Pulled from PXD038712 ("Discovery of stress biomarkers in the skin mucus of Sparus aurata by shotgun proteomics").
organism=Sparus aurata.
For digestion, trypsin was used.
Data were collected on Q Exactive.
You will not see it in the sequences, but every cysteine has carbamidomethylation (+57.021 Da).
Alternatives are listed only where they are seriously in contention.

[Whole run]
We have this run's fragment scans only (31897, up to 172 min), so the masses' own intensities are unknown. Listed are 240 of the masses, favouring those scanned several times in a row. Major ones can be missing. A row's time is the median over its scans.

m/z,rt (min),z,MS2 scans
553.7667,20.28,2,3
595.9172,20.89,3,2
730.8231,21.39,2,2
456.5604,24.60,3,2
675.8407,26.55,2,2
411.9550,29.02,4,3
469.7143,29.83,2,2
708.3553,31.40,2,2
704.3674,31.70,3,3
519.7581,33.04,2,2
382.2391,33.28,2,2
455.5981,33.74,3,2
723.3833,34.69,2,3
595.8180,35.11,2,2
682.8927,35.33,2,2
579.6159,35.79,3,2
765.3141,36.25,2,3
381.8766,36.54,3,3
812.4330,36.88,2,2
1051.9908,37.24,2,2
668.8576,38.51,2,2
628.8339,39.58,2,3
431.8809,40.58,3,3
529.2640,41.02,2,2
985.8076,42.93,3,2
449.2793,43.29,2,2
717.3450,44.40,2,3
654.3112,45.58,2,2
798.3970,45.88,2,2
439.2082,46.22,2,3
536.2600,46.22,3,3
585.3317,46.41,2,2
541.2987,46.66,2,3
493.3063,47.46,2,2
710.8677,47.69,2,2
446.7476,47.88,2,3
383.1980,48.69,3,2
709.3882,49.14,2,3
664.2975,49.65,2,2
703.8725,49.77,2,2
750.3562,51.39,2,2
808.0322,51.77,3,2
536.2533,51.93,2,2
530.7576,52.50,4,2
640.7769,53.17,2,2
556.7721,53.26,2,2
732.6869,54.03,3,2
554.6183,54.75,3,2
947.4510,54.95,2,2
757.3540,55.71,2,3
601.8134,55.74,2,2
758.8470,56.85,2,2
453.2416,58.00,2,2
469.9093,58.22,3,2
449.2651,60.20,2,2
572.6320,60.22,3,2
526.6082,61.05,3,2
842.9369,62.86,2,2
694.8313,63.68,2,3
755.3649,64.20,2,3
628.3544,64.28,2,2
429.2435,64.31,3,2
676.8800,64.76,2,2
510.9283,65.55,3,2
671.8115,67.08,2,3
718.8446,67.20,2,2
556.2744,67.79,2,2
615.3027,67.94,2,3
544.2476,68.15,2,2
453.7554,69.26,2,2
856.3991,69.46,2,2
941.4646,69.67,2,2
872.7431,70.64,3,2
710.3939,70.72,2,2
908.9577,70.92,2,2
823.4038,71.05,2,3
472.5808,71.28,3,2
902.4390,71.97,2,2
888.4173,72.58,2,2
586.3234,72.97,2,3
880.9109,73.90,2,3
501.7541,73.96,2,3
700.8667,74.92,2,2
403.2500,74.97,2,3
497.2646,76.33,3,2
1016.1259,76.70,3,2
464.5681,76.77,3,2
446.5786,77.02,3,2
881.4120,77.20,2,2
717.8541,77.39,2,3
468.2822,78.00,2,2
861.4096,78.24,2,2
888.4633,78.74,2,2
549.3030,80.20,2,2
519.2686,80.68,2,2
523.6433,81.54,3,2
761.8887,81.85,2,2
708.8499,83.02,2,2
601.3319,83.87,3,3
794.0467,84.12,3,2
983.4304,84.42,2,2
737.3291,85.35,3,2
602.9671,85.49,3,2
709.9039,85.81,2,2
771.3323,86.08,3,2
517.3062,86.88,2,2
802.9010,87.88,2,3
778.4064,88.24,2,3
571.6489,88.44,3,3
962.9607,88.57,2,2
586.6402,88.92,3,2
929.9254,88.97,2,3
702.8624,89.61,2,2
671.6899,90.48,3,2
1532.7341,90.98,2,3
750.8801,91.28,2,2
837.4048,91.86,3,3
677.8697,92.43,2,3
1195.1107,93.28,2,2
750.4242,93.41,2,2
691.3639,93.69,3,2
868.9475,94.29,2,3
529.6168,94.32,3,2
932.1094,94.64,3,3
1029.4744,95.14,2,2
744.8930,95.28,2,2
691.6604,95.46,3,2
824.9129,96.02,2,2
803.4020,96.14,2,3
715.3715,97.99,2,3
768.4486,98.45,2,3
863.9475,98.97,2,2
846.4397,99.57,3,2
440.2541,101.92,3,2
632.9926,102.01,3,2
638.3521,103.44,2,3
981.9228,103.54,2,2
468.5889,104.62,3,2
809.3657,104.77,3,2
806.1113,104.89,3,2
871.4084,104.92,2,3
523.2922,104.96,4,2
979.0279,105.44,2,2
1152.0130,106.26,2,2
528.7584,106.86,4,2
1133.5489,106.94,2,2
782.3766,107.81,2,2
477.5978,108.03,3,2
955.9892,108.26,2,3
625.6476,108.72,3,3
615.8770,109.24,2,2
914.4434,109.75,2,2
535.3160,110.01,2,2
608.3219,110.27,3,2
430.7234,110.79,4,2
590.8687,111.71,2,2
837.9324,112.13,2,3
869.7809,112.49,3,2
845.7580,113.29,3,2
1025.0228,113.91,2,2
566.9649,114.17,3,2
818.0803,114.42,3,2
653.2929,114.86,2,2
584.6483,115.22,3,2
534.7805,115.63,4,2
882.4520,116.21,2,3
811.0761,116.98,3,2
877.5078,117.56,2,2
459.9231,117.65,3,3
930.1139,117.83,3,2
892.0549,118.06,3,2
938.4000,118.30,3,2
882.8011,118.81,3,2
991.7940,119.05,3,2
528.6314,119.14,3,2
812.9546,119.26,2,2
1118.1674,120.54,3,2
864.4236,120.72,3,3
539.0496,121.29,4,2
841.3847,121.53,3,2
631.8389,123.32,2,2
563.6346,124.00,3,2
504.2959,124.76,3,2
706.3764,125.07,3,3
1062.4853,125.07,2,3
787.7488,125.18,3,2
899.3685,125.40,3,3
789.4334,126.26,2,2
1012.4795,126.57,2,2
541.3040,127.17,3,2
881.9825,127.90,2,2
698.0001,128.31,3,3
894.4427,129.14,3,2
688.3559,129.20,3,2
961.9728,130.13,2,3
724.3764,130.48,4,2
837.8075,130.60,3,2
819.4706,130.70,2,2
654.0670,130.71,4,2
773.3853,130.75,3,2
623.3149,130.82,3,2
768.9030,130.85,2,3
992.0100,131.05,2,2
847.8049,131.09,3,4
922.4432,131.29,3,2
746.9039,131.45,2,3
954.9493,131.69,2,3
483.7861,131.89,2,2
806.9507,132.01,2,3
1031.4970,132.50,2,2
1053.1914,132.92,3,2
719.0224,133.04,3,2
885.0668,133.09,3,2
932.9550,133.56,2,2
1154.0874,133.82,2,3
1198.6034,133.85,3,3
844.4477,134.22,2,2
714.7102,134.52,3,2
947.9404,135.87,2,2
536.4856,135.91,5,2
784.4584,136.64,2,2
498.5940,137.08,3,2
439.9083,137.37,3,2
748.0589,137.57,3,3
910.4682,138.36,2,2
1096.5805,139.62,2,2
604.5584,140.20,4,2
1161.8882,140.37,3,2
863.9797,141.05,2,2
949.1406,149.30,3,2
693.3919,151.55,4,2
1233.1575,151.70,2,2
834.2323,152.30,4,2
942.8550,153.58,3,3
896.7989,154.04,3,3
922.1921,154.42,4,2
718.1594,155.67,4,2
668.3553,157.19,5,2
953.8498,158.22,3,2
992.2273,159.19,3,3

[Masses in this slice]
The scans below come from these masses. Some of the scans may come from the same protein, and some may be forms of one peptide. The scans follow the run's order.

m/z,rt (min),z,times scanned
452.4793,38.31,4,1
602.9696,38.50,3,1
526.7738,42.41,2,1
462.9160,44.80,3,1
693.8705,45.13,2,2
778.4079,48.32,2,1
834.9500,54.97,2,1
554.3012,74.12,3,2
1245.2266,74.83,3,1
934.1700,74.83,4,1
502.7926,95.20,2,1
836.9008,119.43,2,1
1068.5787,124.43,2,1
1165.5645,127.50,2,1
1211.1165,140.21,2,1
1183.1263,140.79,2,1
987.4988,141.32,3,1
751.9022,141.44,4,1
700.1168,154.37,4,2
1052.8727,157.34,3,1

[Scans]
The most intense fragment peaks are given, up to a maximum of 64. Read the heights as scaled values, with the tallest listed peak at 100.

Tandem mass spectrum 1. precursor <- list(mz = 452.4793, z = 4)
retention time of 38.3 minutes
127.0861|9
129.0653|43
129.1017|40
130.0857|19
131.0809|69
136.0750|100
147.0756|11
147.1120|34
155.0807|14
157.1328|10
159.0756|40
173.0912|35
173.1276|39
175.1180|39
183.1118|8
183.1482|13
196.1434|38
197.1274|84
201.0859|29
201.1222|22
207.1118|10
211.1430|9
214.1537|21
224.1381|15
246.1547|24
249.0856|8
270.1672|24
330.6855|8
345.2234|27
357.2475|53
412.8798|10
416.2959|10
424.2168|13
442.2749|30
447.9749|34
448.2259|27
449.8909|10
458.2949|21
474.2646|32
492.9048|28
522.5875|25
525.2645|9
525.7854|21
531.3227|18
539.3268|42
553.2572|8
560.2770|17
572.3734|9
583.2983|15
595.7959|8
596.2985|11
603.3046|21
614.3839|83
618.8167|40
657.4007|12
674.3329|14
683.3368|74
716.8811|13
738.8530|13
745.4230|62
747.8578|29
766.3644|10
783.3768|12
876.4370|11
Ranking:
1. QIAEEADRKYEEVAR (prob. 99%)
Source protein: Tropomyosin alpha-3 chain-like (LOC115581997, A0A671UX99)
Annotation: 136.08 is imm(Y), 175.12 is y1, 214.15 is a2, 224.14 is b2-H2O, 246.15 is y2, 345.22 is y3, 412.88 is y10+++, 424.22 is b4-H2O, 447.97 is precursor-H2O++++, 448.23 is precursor-H2O++++ 13C, 474.26 is y4, 522.59 is y13+++, 525.79 is y8++, 553.26 is b5-H2O, 560.28 is y14+++, 583.30 is y9++, 603.30 is y5, 618.82 is y10++, 674.33 is y11-H2O++, 683.34 is y11++, 738.85 is y12-H2O++, 747.86 is y12++, 766.36 is y6, 783.38 is y13++

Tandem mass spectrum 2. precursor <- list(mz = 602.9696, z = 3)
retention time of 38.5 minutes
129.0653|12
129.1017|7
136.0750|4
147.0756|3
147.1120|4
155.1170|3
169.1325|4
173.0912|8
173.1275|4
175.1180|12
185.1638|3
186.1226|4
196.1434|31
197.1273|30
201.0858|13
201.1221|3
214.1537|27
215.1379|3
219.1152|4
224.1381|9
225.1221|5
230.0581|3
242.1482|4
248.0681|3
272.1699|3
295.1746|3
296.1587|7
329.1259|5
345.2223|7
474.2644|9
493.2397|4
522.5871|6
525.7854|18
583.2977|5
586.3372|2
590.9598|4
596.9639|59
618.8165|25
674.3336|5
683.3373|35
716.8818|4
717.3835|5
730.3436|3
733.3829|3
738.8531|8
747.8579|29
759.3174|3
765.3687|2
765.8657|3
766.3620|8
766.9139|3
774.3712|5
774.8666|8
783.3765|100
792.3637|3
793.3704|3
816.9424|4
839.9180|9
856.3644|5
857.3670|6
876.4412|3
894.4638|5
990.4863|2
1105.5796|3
Same neutral mass as scan 1, at another charge and at about the same time. The peaks in common include that scan's y6, y8++, y9++, y10++, y11++, y12++, y13++ and y13+++.
Ranking:
1. QIAEEADRKYEEVAR (prob. 99%)
Source protein: Tropomyosin alpha-3 chain-like (LOC115581997, A0A671UX99)
Annotation: 136.08 is imm(Y), 173.09 is int. AE-CO, 175.12 is y1, 201.09 is int. AE, 214.15 is a2, 224.14 is b2-H2O, 225.12 is b2-NH3, 242.15 is b2, 295.17 is b3-H2O, 296.16 is b3-NH3, 345.22 is y3, 474.26 is y4, 522.59 is y13+++, 525.79 is y8++, 583.30 is y9++, 596.96 is precursor-H2O+++, 618.82 is y10++, 674.33 is y11-H2O++, 683.34 is y11++, 738.85 is y12-H2O++, 747.86 is y12++, 766.36 is y6, 774.37 is y13-H2O++, 774.87 is y13-NH3++, 783.38 is y13++, 839.92 is y14++, 894.46 is y7

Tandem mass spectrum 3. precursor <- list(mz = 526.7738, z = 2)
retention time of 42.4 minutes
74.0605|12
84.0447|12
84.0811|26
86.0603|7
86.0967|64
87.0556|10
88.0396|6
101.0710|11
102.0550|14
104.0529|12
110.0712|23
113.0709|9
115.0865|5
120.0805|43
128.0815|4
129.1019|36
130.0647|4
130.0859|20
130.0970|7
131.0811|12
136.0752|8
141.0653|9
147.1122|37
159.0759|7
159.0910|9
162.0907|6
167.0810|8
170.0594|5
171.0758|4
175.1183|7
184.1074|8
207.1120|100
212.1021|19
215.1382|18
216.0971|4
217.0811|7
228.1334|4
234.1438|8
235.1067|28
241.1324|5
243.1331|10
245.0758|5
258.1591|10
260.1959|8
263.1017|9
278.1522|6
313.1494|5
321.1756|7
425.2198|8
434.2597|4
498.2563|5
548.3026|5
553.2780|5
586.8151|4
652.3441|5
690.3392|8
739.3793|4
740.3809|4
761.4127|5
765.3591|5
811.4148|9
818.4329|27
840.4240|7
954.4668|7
Ranking:
1. SFGGGVNLSSK (prob. 99%)
Source protein: Mitochondrial-processing peptidase subunit beta (PMPCB, A0A671YKV3)
Annotation: 84.08 is imm(K-NH3), 86.10 is imm(L/I), 87.06 is imm(N), 120.08 is imm(F), 129.10 is y1-H2O, 130.09 is y1-NH3, 147.11 is y1, 207.11 is a2, 228.13 is int. NL, 234.14 is y2, 235.11 is b2, 321.18 is y3, 434.26 is y4, 548.30 is y5, 761.41 is y8, 818.43 is y9

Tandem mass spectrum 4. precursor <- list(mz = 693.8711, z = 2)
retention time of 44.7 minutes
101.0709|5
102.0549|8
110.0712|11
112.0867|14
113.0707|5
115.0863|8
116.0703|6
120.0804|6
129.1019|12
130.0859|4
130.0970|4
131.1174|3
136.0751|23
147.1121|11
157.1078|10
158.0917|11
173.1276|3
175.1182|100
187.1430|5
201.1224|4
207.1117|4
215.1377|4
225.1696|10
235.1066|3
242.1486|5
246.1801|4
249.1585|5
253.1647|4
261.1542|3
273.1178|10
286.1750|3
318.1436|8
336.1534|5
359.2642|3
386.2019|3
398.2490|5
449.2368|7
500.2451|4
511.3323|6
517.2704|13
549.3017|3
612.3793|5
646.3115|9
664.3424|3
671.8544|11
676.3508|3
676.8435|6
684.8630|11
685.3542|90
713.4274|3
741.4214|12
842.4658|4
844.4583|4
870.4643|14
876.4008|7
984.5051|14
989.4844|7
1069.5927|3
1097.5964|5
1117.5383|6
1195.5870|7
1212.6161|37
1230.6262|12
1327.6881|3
Ranking:
1. RLQLTEENLDR (prob. 99%)
Source protein: Tropomyosin alpha-3 chain-like (LOC115581997, A0A671UX99)
Annotation: 101.07 is imm(Q), 102.05 is imm(E), 112.09 is imm(R-NH3), 157.11 is y1-H2O, 158.09 is y1-NH3, 175.12 is y1, 187.14 is int. LT-CO, 215.14 is int. LT, 242.15 is int. LQ, 253.16 is b2-NH3, 273.12 is y2-NH3, 386.20 is y3-NH3, 398.25 is b3, 500.25 is y4-NH3, 511.33 is b4, 517.27 is y4, 549.30 is b9++, 612.38 is b5, 646.31 is y5, 684.86 is precursor-H2O++, 685.35 is precursor-NH3++, 713.43 is a6, 741.42 is b6, 842.47 is a7, 870.46 is b7, 876.40 is y7, 984.51 is b8, 989.48 is y8, 1069.59 is a9, 1097.60 is b9, 1117.54 is y9, 1195.59 is b10-NH3, 1212.62 is b10, 1230.63 is y10

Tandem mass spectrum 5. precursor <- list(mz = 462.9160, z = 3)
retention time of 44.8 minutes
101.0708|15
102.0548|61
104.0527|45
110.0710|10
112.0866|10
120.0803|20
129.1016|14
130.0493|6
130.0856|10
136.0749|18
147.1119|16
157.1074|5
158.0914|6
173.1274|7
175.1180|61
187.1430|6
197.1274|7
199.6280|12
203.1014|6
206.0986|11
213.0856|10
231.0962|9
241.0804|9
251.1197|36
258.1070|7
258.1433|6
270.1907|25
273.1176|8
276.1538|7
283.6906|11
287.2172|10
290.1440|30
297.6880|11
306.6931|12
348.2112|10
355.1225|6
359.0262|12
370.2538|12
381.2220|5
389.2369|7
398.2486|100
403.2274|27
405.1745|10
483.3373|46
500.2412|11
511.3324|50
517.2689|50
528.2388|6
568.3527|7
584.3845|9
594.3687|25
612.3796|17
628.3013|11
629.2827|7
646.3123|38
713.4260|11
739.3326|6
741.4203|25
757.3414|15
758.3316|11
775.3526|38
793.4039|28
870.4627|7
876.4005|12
Same neutral mass as scan 4, at another charge and at about the same time. The peaks in common include scan 4's b4, b5, b6, b7, y1, y4, y5 and y7.
Ranking:
1. RLQLTEENLDR (prob. 99%)
Source protein: Tropomyosin alpha-3 chain-like (LOC115581997, A0A671UX99)
Annotation: 101.07 is imm(Q), 102.05 is imm(E), 112.09 is imm(R-NH3), 157.11 is y1-H2O, 158.09 is y1-NH3, 175.12 is y1, 199.63 is b3++, 203.10 is int. TE-CO, 213.09 is int. TE-H2O, 231.10 is int. TE, 270.19 is b2, 273.12 is y2-NH3, 290.14 is y2, 297.69 is b5-H2O++, 306.69 is b5++, 370.25 is a3, 381.22 is b3-NH3, 398.25 is b3, 403.23 is y3, 483.34 is a4, 500.24 is y4-NH3, 511.33 is b4, 517.27 is y4, 584.38 is a5, 594.37 is b5-H2O, 612.38 is b5, 628.30 is y5-H2O, 629.28 is y5-NH3, 646.31 is y5, 713.43 is a6, 741.42 is b6, 757.34 is y6-H2O, 758.33 is y6-NH3, 775.35 is y6, 870.46 is b7, 876.40 is y7

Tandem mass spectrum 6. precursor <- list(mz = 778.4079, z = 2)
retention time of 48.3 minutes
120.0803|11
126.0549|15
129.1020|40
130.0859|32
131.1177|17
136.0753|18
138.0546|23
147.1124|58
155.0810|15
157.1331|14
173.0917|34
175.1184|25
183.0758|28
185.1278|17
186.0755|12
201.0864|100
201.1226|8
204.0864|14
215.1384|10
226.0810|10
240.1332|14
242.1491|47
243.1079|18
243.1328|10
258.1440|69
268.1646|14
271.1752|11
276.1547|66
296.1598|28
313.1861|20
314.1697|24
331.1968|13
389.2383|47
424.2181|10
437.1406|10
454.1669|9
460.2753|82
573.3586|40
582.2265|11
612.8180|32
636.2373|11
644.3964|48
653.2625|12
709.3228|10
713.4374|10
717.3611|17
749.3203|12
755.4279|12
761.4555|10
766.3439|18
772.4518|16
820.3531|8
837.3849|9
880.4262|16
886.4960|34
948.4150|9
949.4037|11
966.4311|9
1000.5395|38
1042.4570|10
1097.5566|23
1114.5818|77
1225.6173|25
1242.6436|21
Ranking:
1. EALQNNNQALAIEK (prob. 99%)
Source protein: T-cell-specific guanine nucleotide triphosphate-binding protein 1-like (LOC115584877, A0A671U6F4)
Annotation: 129.10 is y1-H2O, 130.09 is y1-NH3, 147.11 is y1, 157.13 is int. AL-CO, 173.09 is a2, 183.08 is b2-H2O, 185.13 is int. AL, 201.09 is b2, 215.14 is int. IE-CO, 242.15 is int. LQ, 243.11 is int. QN, 243.13 is int. IE, 258.14 is y2-H2O, 276.15 is y2, 296.16 is b3-H2O, 313.19 is int. ALQ, 314.17 is b3, 389.24 is y3, 424.22 is b4-H2O, 460.28 is y4, 573.36 is y5, 612.82 is y11-H2O++, 644.40 is y6, 755.43 is y7-NH3, 766.34 is b7-H2O, 772.45 is y7, 886.50 is y8, 966.43 is b9-NH3, 1000.54 is y9, 1097.56 is y10-NH3, 1114.58 is y10, 1225.62 is y11-NH3, 1242.64 is y11

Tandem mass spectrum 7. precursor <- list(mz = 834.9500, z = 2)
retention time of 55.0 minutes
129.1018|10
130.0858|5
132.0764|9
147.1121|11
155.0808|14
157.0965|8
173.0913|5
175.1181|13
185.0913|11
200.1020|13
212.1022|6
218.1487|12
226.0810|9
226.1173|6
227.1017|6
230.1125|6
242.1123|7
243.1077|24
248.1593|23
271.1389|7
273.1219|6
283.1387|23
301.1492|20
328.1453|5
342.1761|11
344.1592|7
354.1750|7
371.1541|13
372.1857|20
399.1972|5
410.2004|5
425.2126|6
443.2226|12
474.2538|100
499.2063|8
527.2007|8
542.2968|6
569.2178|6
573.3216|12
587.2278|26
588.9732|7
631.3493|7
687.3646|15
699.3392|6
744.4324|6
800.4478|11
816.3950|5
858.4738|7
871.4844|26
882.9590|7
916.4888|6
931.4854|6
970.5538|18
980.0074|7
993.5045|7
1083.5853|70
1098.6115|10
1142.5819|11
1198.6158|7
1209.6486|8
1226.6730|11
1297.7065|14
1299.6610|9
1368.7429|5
Ranking:
1. ATQAAQQVALNVPETK (prob. 99%)
Source protein: Mitochondrial-processing peptidase subunit beta (PMPCB, A0A671YKV3)
Annotation: 129.10 is y1-H2O, 130.09 is y1-NH3, 147.11 is y1, 155.08 is b2-H2O, 173.09 is b2, 200.10 is int. QA, 212.10 is int. TQ-H2O, 227.10 is int. PE, 230.11 is int. TQ, 248.16 is y2, 271.14 is int. QAA, 283.14 is b3-H2O, 301.15 is b3, 354.18 is b4-H2O, 372.19 is b4, 399.20 is int. QAAQ, 425.21 is b5-H2O, 443.22 is b5, 474.25 is y4, 573.32 is y5, 687.36 is y6, 699.34 is b7, 800.45 is y7, 871.48 is y8, 970.55 is y9, 1098.61 is y10, 1209.65 is y11-NH3, 1226.67 is y11, 1297.71 is y12, 1368.74 is y13

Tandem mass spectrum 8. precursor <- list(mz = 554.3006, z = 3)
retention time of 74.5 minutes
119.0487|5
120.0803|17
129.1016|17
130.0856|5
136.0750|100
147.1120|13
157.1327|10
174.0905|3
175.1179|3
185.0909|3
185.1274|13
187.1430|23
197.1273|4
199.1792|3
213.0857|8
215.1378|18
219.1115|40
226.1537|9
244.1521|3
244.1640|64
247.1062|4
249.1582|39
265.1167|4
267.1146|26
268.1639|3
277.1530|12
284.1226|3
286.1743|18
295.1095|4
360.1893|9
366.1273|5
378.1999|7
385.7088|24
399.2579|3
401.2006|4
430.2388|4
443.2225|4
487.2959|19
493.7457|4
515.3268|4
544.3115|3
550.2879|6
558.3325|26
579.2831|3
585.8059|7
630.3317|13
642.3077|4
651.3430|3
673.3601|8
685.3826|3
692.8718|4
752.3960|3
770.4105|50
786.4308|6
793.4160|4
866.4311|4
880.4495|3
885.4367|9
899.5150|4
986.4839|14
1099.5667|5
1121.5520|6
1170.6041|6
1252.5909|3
Ranking:
1. LYTLALTDPDAPSRK (prob. 99%)
Source protein: Phosphatidylethanolamine binding protein 1 (pebp1, A0A671XG20)
Annotation: 129.10 is y1-H2O, 130.09 is y1-NH3, 136.08 is imm(Y), 147.11 is y1, 157.13 is int. LA-CO, 185.09 is int. PS, 185.13 is int. LA, 187.14 is int. TL-CO, 197.13 is int. TL-H2O, 213.09 is int. DP, 215.14 is int. TL, 244.15 is y4++, 247.11 is int. YT-H2O, 249.16 is a2, 265.12 is int. YT, 268.16 is int. TLA-H2O, 277.15 is b2, 284.12 is int. PDA, 286.17 is int. TLA, 360.19 is b3-H2O, 378.20 is b3, 385.71 is y7++, 399.26 is int. TLAL, 401.20 is int. ALTD, 443.22 is y8++, 487.30 is y4, 493.75 is y9++, 544.31 is b5-H2O, 550.29 is y10++, 558.33 is y5, 585.81 is y11++, 673.36 is y6, 692.87 is y13++, 752.40 is y7-H2O, 770.41 is y7, 885.44 is y8, 986.48 is y9, 1099.57 is y10, 1170.60 is y11

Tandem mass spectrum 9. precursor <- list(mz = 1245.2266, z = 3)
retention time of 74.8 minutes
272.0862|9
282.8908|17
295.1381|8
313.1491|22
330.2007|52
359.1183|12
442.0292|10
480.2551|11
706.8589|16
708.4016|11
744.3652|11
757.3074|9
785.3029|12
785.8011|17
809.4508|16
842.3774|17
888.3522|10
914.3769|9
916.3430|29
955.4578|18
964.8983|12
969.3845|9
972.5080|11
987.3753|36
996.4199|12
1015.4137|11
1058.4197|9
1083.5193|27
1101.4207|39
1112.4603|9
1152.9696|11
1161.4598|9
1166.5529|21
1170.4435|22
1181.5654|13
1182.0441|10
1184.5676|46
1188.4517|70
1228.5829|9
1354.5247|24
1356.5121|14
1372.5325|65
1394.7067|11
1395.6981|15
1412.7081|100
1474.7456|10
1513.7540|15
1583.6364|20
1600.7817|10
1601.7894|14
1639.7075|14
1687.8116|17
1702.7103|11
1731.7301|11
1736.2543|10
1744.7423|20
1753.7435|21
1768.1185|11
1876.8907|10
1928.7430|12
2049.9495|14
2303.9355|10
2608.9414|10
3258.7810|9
Ranking:
1. SDSSPSSHMANSPSPNTSSSTSSTPSQQYTHLQTPL (prob. 90%)
Source protein: Myotubularin (MTM1, A0A671WI66)
Annotation: 272.09 is b3-H2O, 295.14 is int. PNT-H2O, 313.15 is int. PNT, 330.20 is y3, 359.12 is b4-H2O, 480.26 is int. THLQ, 706.86 is y12++, 708.40 is y6, 757.31 is a8, 785.30 is b8, 809.45 is y7, 888.35 is a9, 916.34 is b9, 972.51 is y8, 987.38 is b10, 1015.41 is b21-NH3++, 1058.42 is b22-H2O++, 1101.42 is b11, 1152.97 is b24-NH3++, 1161.46 is b24++, 1170.44 is b12-H2O, 1181.57 is y22++, 1188.45 is b12, 1354.52 is b14-H2O, 1372.53 is b14, 1394.71 is y12-H2O, 1395.70 is y12-NH3, 1412.71 is y12, 1513.75 is y13, 1583.64 is b16, 1600.78 is y14, 1601.79 is y14 13C, 1687.81 is y15, 1702.71 is b33++, 1744.74 is b34-NH3++, 1928.74 is b20-NH3, 2049.95 is y19, 2303.94 is b24-H2O

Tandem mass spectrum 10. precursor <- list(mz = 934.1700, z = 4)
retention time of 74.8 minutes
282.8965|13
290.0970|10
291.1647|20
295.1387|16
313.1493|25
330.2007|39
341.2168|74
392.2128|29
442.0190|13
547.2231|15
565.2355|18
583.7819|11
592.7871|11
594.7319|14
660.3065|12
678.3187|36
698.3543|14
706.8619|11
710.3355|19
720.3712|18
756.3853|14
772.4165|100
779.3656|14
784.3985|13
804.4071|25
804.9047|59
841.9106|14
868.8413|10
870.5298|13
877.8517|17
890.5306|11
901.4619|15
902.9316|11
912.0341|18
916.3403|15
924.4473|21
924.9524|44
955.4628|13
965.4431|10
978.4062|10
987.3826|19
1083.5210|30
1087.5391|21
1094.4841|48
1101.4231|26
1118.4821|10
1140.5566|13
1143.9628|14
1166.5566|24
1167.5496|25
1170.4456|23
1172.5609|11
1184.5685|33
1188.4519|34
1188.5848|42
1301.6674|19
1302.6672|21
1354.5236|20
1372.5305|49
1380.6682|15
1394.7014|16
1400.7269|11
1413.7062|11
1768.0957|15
The same neutral mass as scan 9, at another charge and at about the same time. The peaks in common include scan 9's b9, b10, b11, b12, b14, y3 and y12++.
Ranking:
1. SDSSPSSHMANSPSPNTSSSTSSTPSQQYTHLQTPL (prob. 60%)
2. other (prob. 40%)
Source protein: Myotubularin (MTM1, A0A671WI66), if the peptide is right
Annotation: 290.10 is b3, 295.14 is int. PNT-H2O, 313.15 is int. PNT, 330.20 is y3, 594.73 is b12++, 698.35 is y12-NH3++, 706.86 is y12++, 877.85 is b18-NH3++, 916.34 is b9, 987.38 is b10, 1101.42 is b11, 1170.45 is b12-H2O, 1172.56 is y22-H2O++, 1188.45 is b12, 1354.52 is b14-H2O, 1372.53 is b14, 1394.70 is y12-H2O
Probably co-isolated: SPDGAHLTWEPPSVTSGK (2+, m/z 933.45): 291.16 is y3, 392.21 is y4, 565.24 is b6, 678.32 is b7, 772.42 is y8, 779.37 is b8, 901.46 is y9, 965.44 is b9, 1087.54 is y10, 1094.48 is b10, 1188.58 is y11, 1301.67 is y12

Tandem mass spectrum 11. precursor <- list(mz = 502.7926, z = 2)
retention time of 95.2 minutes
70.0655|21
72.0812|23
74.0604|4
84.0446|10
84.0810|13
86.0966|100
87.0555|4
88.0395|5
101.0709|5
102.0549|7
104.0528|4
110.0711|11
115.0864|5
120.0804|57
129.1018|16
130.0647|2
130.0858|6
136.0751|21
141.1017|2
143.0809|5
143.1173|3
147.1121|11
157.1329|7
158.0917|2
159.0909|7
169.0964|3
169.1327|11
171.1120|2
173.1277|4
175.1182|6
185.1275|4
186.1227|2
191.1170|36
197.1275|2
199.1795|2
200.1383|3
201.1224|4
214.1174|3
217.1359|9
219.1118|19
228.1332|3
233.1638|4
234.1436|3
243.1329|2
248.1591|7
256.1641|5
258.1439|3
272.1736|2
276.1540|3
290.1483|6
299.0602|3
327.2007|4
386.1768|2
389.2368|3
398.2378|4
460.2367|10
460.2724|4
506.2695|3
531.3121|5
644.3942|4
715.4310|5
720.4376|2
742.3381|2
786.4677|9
Ranking:
1. AFAALAALEK (prob. 99%)
Source protein: Interleukin enhancer binding factor 3a (LOC115585485, A0A671XQJ5)
Annotation: 84.04 is imm(E-H2O), 84.08 is imm(K-NH3), 86.10 is imm(L/I), 102.05 is imm(E), 115.09 is int. AA-CO, 120.08 is imm(F), 129.10 is y1-H2O, 130.09 is y1-NH3, 143.08 is int. AA, 147.11 is y1, 157.13 is int. AL-CO, 185.13 is int. AL, 191.12 is a2, 219.11 is b2, 243.13 is int. LE, 256.16 is int. AAL, 258.14 is y2-H2O, 276.15 is y2, 290.15 is b3, 327.20 is int. AALA, 389.24 is y3, 460.27 is y4, 531.31 is y5, 644.39 is y6, 715.43 is y7, 786.47 is y8

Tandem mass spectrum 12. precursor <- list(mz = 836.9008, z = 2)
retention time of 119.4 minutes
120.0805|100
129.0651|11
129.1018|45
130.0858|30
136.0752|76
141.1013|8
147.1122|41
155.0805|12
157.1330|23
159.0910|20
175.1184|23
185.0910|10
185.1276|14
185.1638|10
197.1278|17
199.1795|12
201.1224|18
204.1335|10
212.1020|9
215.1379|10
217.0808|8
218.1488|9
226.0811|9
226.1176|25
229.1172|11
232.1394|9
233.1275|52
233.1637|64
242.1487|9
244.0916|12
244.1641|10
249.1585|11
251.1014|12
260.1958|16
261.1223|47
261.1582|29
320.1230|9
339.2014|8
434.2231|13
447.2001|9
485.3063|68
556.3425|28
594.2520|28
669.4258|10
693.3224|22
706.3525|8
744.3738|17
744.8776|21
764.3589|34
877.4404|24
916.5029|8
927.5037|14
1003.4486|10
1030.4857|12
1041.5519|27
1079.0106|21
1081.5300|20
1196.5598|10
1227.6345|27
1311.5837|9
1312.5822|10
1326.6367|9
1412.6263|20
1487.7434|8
Ranking:
1. FLTDDGFLAVCSEAK (prob. 99%)
Source protein: Asparagine synthetase [glutamine-hydrolyzing] (ASNS, A0A671WEI7)
Annotation: 120.08 is imm(F), 129.10 is y1-H2O, 130.09 is y1-NH3, 147.11 is y1, 201.12 is y2-NH3, 218.15 is y2, 233.16 is a2, 261.16 is b2, 320.12 is int. DGF, 434.22 is y4, 594.25 is y5, 693.32 is y6, 764.36 is y7, 877.44 is y8, 1081.53 is y10, 1196.56 is y11, 1311.58 is y12, 1312.58 is y12 13C, 1412.63 is y13
Probably co-isolated: ALPYWNEEIAPQIK (2+, m/z 836.44): 185.13 is b2, 260.20 is y2, 485.31 is y4, 556.34 is y5, 669.43 is y6, 1003.45 is b8, 1041.55 is y9, 1227.63 is y10, 1487.74 is y12

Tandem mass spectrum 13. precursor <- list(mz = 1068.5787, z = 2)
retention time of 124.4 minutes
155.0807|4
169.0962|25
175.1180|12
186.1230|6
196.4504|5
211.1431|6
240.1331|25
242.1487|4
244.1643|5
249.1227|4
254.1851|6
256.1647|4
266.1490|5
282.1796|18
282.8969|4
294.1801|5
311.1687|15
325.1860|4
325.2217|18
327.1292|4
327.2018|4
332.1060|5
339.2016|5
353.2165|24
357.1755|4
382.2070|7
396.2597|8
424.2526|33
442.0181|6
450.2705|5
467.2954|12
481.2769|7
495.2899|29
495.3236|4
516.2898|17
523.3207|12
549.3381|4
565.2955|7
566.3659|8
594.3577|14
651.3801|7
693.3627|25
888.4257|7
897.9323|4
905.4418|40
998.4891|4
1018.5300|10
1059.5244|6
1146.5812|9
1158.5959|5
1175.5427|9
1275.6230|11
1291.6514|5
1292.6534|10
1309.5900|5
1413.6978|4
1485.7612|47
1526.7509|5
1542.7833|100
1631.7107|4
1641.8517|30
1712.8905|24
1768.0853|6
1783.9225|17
Ranking:
1. APAIAAVGPIEQLPDYNQIR (prob. 99%)
Source protein: Mitochondrial-processing peptidase subunit beta (PMPCB, A0A671YKV3)
Annotation: 155.08 is int. GP, 169.10 is b2, 175.12 is y1, 211.14 is int. PI, 240.13 is b3, 242.15 is int. QL, 256.16 is int. AIA, 282.18 is int. PAI, 325.19 is int. AVGP, 325.22 is a4, 327.20 is int. AIAA, 339.20 is int. QLP, 353.22 is b4, 396.26 is a5, 424.25 is b5, 467.30 is a6, 495.29 is b6, 523.32 is int. PAIAAV, 566.37 is a7, 594.36 is b7, 651.38 is b8, 693.36 is y5, 905.44 is y7, 1018.53 is y8, 1146.58 is y9, 1275.62 is y10, 1485.76 is y12, 1542.78 is y13, 1641.85 is y14, 1712.89 is y15, 1783.92 is y16

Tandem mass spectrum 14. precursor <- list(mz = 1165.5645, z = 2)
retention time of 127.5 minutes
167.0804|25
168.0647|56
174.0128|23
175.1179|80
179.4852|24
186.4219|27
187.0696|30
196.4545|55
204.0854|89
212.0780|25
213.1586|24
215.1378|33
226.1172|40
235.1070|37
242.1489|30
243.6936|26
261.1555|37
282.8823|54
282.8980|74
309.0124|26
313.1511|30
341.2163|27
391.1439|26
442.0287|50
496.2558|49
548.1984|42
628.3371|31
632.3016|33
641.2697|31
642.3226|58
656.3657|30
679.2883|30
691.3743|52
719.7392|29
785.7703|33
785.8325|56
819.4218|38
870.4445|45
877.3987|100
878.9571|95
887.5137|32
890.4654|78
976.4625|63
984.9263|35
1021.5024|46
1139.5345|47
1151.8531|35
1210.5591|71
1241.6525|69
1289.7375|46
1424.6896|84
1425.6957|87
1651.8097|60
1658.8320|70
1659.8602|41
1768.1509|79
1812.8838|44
Ranking:
1. FSDSEIGGITIAYVSASENGGQK (prob. 90%)
Source protein: Signal transducer and activator of transcription (stat6, A0A671XTV0)
Annotation: 235.11 is b2, 341.22 is int. IGGI, 548.20 is b5-H2O, 632.30 is y6, 679.29 is b6, 877.40 is y9, 976.46 is y10, 1139.53 is y11, 1210.56 is y12, 1424.69 is y14, 1425.70 is y14 13C, 1651.81 is y17

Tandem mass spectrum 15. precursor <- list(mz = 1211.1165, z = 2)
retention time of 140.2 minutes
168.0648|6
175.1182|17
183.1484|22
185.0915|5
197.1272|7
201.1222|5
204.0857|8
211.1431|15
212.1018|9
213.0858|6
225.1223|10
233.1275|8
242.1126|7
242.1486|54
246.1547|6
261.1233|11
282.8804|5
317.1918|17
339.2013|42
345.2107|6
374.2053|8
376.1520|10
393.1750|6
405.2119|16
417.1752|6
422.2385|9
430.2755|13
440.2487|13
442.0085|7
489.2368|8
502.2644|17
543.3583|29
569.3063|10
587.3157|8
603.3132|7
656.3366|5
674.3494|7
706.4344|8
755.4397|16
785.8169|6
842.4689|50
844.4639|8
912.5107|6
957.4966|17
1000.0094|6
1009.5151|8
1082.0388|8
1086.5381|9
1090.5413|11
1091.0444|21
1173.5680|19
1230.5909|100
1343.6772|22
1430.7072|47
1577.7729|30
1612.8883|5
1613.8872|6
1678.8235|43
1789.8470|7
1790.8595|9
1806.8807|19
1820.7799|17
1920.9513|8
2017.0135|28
Ranking:
1. LQYPIQTFSIGSEDSPDIIAAR (prob. 99%)
Source protein: Asparagine synthetase [glutamine-hydrolyzing] (ASNS, A0A671WEI7)
Annotation: 175.12 is y1, 183.15 is int. PI-CO, 185.09 is int. SP, 201.12 is int. SI, 211.14 is int. PI, 213.09 is int. PD, 225.12 is b2-NH3, 233.13 is int. YP-CO, 242.15 is b2, 246.15 is y2, 261.12 is int. YP, 317.19 is y3, 339.20 is int. PIQ, 374.21 is int. YPI, 405.21 is b3, 430.28 is y4, 440.25 is int. PIQT, 502.26 is b4, 543.36 is y5, 587.32 is int. PIQTF, 674.35 is int. PIQTFS, 755.44 is y7, 842.47 is y8, 957.50 is y9, 1000.01 is y19-H2O++, 1082.04 is y20-NH3++, 1086.54 is y10, 1090.54 is y20++, 1091.04 is y20++ 13C, 1173.57 is y11, 1230.59 is y12, 1343.68 is y13, 1430.71 is y14, 1577.77 is y15, 1678.82 is y16, 1789.85 is y17-NH3, 1790.86 is y17-NH3 13C, 1806.88 is y17, 2017.01 is y19

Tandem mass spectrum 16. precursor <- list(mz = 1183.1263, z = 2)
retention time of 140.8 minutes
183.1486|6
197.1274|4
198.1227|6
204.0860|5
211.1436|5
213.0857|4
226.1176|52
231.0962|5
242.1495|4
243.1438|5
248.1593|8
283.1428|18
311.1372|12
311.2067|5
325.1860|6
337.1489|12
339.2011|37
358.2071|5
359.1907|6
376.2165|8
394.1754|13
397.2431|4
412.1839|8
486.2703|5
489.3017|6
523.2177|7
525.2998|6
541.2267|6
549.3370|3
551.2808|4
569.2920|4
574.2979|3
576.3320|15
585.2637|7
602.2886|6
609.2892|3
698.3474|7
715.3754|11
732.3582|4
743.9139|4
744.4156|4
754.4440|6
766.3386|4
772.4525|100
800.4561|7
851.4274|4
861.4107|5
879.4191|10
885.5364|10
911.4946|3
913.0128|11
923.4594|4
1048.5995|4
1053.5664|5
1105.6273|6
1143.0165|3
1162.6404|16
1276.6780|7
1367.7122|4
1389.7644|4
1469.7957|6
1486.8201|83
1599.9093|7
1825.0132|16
Ranking:
1. FYTEPQLPLNGGYIPVSLQTK (prob. 99%)
Source protein: Signal transducer and activator of transcription (stat6, A0A671XTV0)
Annotation: 183.15 is int. LP-CO, 197.13 is int. PV, 198.12 is int. PQ-CO, 211.14 is int. LP, 213.09 is int. TE-H2O, 226.12 is int. PQ, 231.10 is int. TE, 242.15 is int. QL, 248.16 is y2, 283.14 is a2, 311.14 is b2, 325.19 is int. PLN, 339.20 is int. PQL, 358.21 is y3-H2O, 359.19 is y3-NH3, 376.22 is y3, 394.18 is b3-H2O, 397.24 is int. IPVS, 412.18 is b3, 489.30 is y4, 523.22 is b4-H2O, 525.30 is int. PVSLQ, 541.23 is b4, 549.34 is int. PQLPL, 576.33 is y5, 602.29 is int. PLNGGY, 743.91 is y14++, 744.42 is y14++ 13C, 754.44 is y7-H2O, 766.34 is b6, 772.45 is y7, 800.46 is y15++, 851.43 is a7, 861.41 is b7-H2O, 879.42 is b7, 885.54 is y8, 913.01 is y17++, 1048.60 is y9, 1105.63 is y10, 1162.64 is y11, 1276.68 is y12, 1389.76 is y13, 1469.80 is y14-NH3, 1486.82 is y14, 1599.91 is y15, 1825.01 is y17

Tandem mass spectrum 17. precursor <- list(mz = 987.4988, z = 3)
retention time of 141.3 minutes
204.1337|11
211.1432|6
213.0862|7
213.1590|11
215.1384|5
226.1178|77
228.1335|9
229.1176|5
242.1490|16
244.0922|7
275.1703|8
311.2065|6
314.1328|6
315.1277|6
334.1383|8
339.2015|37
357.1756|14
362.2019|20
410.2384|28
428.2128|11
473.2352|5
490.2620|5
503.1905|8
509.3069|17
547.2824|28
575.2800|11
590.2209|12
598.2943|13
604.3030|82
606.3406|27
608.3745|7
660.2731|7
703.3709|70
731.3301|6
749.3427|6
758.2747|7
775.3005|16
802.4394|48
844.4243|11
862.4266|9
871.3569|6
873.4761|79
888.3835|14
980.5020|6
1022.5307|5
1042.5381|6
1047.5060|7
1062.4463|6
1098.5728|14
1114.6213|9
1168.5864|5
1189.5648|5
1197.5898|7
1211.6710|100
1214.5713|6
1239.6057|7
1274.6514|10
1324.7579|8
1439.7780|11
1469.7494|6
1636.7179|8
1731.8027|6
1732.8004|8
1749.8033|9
Ranking:
1. LQDAFSSIGQSCNLDLPQIAVVGGQSAGK (prob. 99%)
Source protein: Dynamin-2 (DNM2, A0A671YUL6)
Annotation: 204.13 is y2, 211.14 is int. LP, 226.12 is int. PQ, 228.13 is int. NL, 229.12 is int. LD, 242.15 is b2, 244.09 is int. QD, 275.17 is y3, 315.13 is int. QDA, 334.14 is int. DAF, 339.20 is int. LPQ, 357.18 is b3, 362.20 is y4, 410.24 is int. PQIA, 428.21 is b4, 473.24 is y5-NH3, 490.26 is y5, 503.19 is int. CNLD, 509.31 is int. PQIAV, 547.28 is y6, 575.28 is b5, 604.30 is y7, 606.34 is y13++, 608.37 is int. PQIAVV, 703.37 is y8, 731.33 is b7-H2O, 749.34 is b7, 802.44 is y9, 844.42 is b8-H2O, 862.43 is b8, 873.48 is y10, 1047.51 is b10, 1114.62 is y12, 1211.67 is y13, 1324.76 is y14, 1439.78 is y15, 1636.72 is b15, 1731.80 is b16-H2O, 1732.80 is b16-H2O 13C, 1749.80 is b16

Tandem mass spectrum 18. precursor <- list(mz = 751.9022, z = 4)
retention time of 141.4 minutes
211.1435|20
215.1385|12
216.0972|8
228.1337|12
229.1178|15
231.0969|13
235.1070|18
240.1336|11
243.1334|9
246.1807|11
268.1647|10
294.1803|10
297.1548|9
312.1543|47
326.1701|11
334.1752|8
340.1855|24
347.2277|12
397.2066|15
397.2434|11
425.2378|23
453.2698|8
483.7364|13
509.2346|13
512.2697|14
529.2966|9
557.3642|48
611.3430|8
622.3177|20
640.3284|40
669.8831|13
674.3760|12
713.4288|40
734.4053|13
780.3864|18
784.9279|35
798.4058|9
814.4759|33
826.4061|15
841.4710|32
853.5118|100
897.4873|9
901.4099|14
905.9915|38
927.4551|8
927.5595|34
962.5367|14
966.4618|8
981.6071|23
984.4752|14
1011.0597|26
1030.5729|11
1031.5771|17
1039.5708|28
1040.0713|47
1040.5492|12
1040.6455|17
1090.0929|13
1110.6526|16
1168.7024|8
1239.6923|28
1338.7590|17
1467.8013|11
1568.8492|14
Ranking:
1. PVDLSQWTGPLELTEVEEKPAQPLTVK (prob. 99%)
Source protein: Phosphatidylethanolamine binding protein 1 (pebp1, A0A671XG20)
Annotation: 211.14 is int. PL, 215.14 is int. LT, 216.10 is int. SQ, 229.12 is int. DL, 231.10 is int. TE, 243.13 is int. LE, 246.18 is y2, 268.16 is int. GPL, 297.15 is int. PAQ, 312.15 is b3, 340.19 is int. PLE, 347.23 is y3, 397.21 is int. GPLE, 397.24 is a4, 425.24 is b4, 453.27 is int. PLEL, 512.27 is b5, 557.36 is y5, 611.34 is y11-H2O++, 622.32 is b6-H2O, 640.33 is b6, 669.88 is y12++, 674.38 is y18+++, 734.41 is y13++, 784.93 is y14++, 826.41 is b7, 841.47 is y15++, 853.51 is y8, 905.99 is y16++, 927.46 is b8, 962.54 is y17++, 966.46 is b9-H2O, 981.61 is y9, 984.48 is b9, 1011.06 is y18++, 1030.57 is y19-H2O++, 1039.57 is y19++, 1040.07 is y19++ 13C, 1090.09 is y20++, 1110.65 is y10, 1239.69 is y11, 1338.76 is y12, 1467.80 is y13, 1568.85 is y14
Probably co-isolated: YAVQLLTPASLLGR (2+, m/z 751.44): 235.11 is b2, 334.18 is b3, 713.43 is y7, 814.48 is y8, 927.56 is y9, 1040.65 is y10, 1168.70 is y11

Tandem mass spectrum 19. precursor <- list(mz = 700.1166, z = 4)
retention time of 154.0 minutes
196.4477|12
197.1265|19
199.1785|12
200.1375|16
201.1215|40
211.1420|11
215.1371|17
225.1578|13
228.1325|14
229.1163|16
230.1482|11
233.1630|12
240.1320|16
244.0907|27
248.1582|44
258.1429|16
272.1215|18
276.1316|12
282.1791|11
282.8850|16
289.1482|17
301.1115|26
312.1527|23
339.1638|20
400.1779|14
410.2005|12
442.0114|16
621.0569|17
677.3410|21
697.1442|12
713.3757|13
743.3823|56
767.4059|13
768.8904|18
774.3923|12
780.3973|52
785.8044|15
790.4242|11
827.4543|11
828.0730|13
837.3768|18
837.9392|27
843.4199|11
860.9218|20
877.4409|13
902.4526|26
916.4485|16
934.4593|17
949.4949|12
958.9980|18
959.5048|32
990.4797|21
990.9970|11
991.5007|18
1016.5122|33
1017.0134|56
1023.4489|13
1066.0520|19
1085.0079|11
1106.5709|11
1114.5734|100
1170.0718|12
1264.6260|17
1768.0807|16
Ranking:
1. VAVGDQPVDIEHQIREMLMQFITK (prob. 90%)
Source protein: Dynamin-2 (DNM2, A0A671YUL6)
Annotation: 228.13 is int. AVG, 230.15 is y2-H2O, 248.16 is y2, 272.12 is int. VGD, 301.11 is int. GDQ, 312.15 is int. PVD, 400.18 is int. VGDQ, 743.38 is y18+++, 767.41 is y6, 837.94 is y13++, 843.42 is y21+++, 902.45 is y14++, 959.00 is y15++, 959.50 is y15++ 13C, 1016.51 is y16++, 1017.01 is y16++ 13C, 1066.05 is y17++, 1114.57 is y18++, 1264.63 is y21++

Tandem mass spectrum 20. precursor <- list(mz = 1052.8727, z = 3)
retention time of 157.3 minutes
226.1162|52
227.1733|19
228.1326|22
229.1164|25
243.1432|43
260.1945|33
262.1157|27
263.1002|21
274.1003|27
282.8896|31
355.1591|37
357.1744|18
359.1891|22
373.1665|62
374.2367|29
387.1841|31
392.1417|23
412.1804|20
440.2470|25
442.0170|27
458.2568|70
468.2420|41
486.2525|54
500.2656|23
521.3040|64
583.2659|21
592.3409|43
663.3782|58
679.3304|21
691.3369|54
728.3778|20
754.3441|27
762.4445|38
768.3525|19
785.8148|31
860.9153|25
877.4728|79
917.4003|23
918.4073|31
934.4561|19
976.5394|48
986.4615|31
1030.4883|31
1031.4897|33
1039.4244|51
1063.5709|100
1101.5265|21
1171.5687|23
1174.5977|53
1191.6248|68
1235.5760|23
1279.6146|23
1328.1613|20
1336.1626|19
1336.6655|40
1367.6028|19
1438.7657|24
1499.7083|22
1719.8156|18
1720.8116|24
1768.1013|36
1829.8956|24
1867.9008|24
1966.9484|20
Ranking:
1. VGTDILEEEITKFEDFVQSVDVAAFNKI (prob. 99%)
Source protein: Eukaryotic translation elongation factor 1 delta a (guanine nucleotide exchange protein) (eef1da, A0A671VK19)
Annotation: 227.17 is int. IL, 228.13 is int. VQ, 229.12 is int. DI, 243.14 is int. NK, 260.19 is y2, 262.12 is int. FN, 263.10 is int. DF, 274.10 is int. GTD, 355.16 is b4-H2O, 357.17 is int. DVAA, 373.17 is b4, 374.24 is y3, 387.18 is int. GTDI, 392.14 is int. FED, 458.26 is a5, 468.24 is b5-H2O, 486.25 is b5, 521.30 is y4, 592.34 is y5, 663.38 is y6, 728.38 is b7, 762.44 is y7, 877.47 is y8, 976.54 is y9, 986.46 is b9, 1063.57 is y10, 1174.60 is y11-NH3, 1191.62 is y11, 1279.61 is y22++, 1336.16 is y23++, 1336.67 is y23++ 13C, 1719.82 is b15, 1720.81 is b15 13C

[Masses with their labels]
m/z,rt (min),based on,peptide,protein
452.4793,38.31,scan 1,QIAEEADRKYEEVAR,Tropomyosin alpha-3 chain-like (A0A671UX99)
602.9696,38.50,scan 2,QIAEEADRKYEEVAR,Tropomyosin alpha-3 chain-like (A0A671UX99)
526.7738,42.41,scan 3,SFGGGVNLSSK,PMPCB
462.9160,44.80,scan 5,RLQLTEENLDR,Tropomyosin alpha-3 chain-like (A0A671UX99)
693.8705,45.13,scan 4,RLQLTEENLDR,Tropomyosin alpha-3 chain-like (A0A671UX99)
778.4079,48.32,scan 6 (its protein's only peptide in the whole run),EALQNNNQALAIEK,T-cell-specific guanine nucleotide triphosphate-binding protein 1-like (A0A671U6F4) (rests on one peptide)
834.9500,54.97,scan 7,ATQAAQQVALNVPETK,PMPCB
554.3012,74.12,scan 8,LYTLALTDPDAPSRK,pebp1
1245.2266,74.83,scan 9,SDSSPSSHMANSPSPNTSSSTSSTPSQQYTHLQTPL,MTM1
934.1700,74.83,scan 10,SDSSPSSHMANSPSPNTSSSTSSTPSQQYTHLQTPL (uncertain),"MTM1, if the peptide is right"
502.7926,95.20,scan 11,AFAALAALEK,Interleukin enhancer binding factor 3a (A0A671XQJ5)
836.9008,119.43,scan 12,FLTDDGFLAVCSEAK,ASNS
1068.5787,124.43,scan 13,APAIAAVGPIEQLPDYNQIR,PMPCB
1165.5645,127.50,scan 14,FSDSEIGGITIAYVSASENGGQK,stat6
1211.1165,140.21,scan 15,LQYPIQTFSIGSEDSPDIIAAR,ASNS
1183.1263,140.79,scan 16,FYTEPQLPLNGGYIPVSLQTK,stat6
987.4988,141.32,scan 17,LQDAFSSIGQSCNLDLPQIAVVGGQSAGK,DNM2
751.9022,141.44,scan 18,PVDLSQWTGPLELTEVEEKPAQPLTVK,pebp1
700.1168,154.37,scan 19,VAVGDQPVDIEHQIREMLMQFITK,DNM2
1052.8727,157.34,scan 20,VGTDILEEEITKFEDFVQSVDVAAFNKI,eef1da

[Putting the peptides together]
- Scans 1, 2, 4 and 5: 2 peptides of Tropomyosin alpha-3 chain-like (LOC115581997, A0A671UX99). These scans cover residues 56-66 and 118-132 of its 249 residues.
- Scans 3, 7 and 13: 3 peptides of Mitochondrial-processing peptidase subunit beta (PMPCB, A0A671YKV3). These scans cover residues 58-73, 340-350 and 476-495 of its 503 residues.
- Scans 8 and 18: 2 peptides of Phosphatidylethanolamine binding protein 1 (pebp1, A0A671XG20). These scans cover residues 2-28 and 63-77 of its 187 residues.
- Scans 12 and 15: 2 peptides of Asparagine synthetase [glutamine-hydrolyzing] (ASNS, A0A671WEI7). These scans cover residues 148-162 and 279-300 of its 561 residues.
- Scans 14 and 16: 2 peptides of Signal transducer and activator of transcription (stat6, A0A671XTV0). These scans cover residues 585-607 and 650-670 of its 759 residues.
- Scans 17 and 19: 2 peptides of Dynamin-2 (DNM2, A0A671YUL6). These scans cover residues 16-44 and 143-166 of its 889 residues.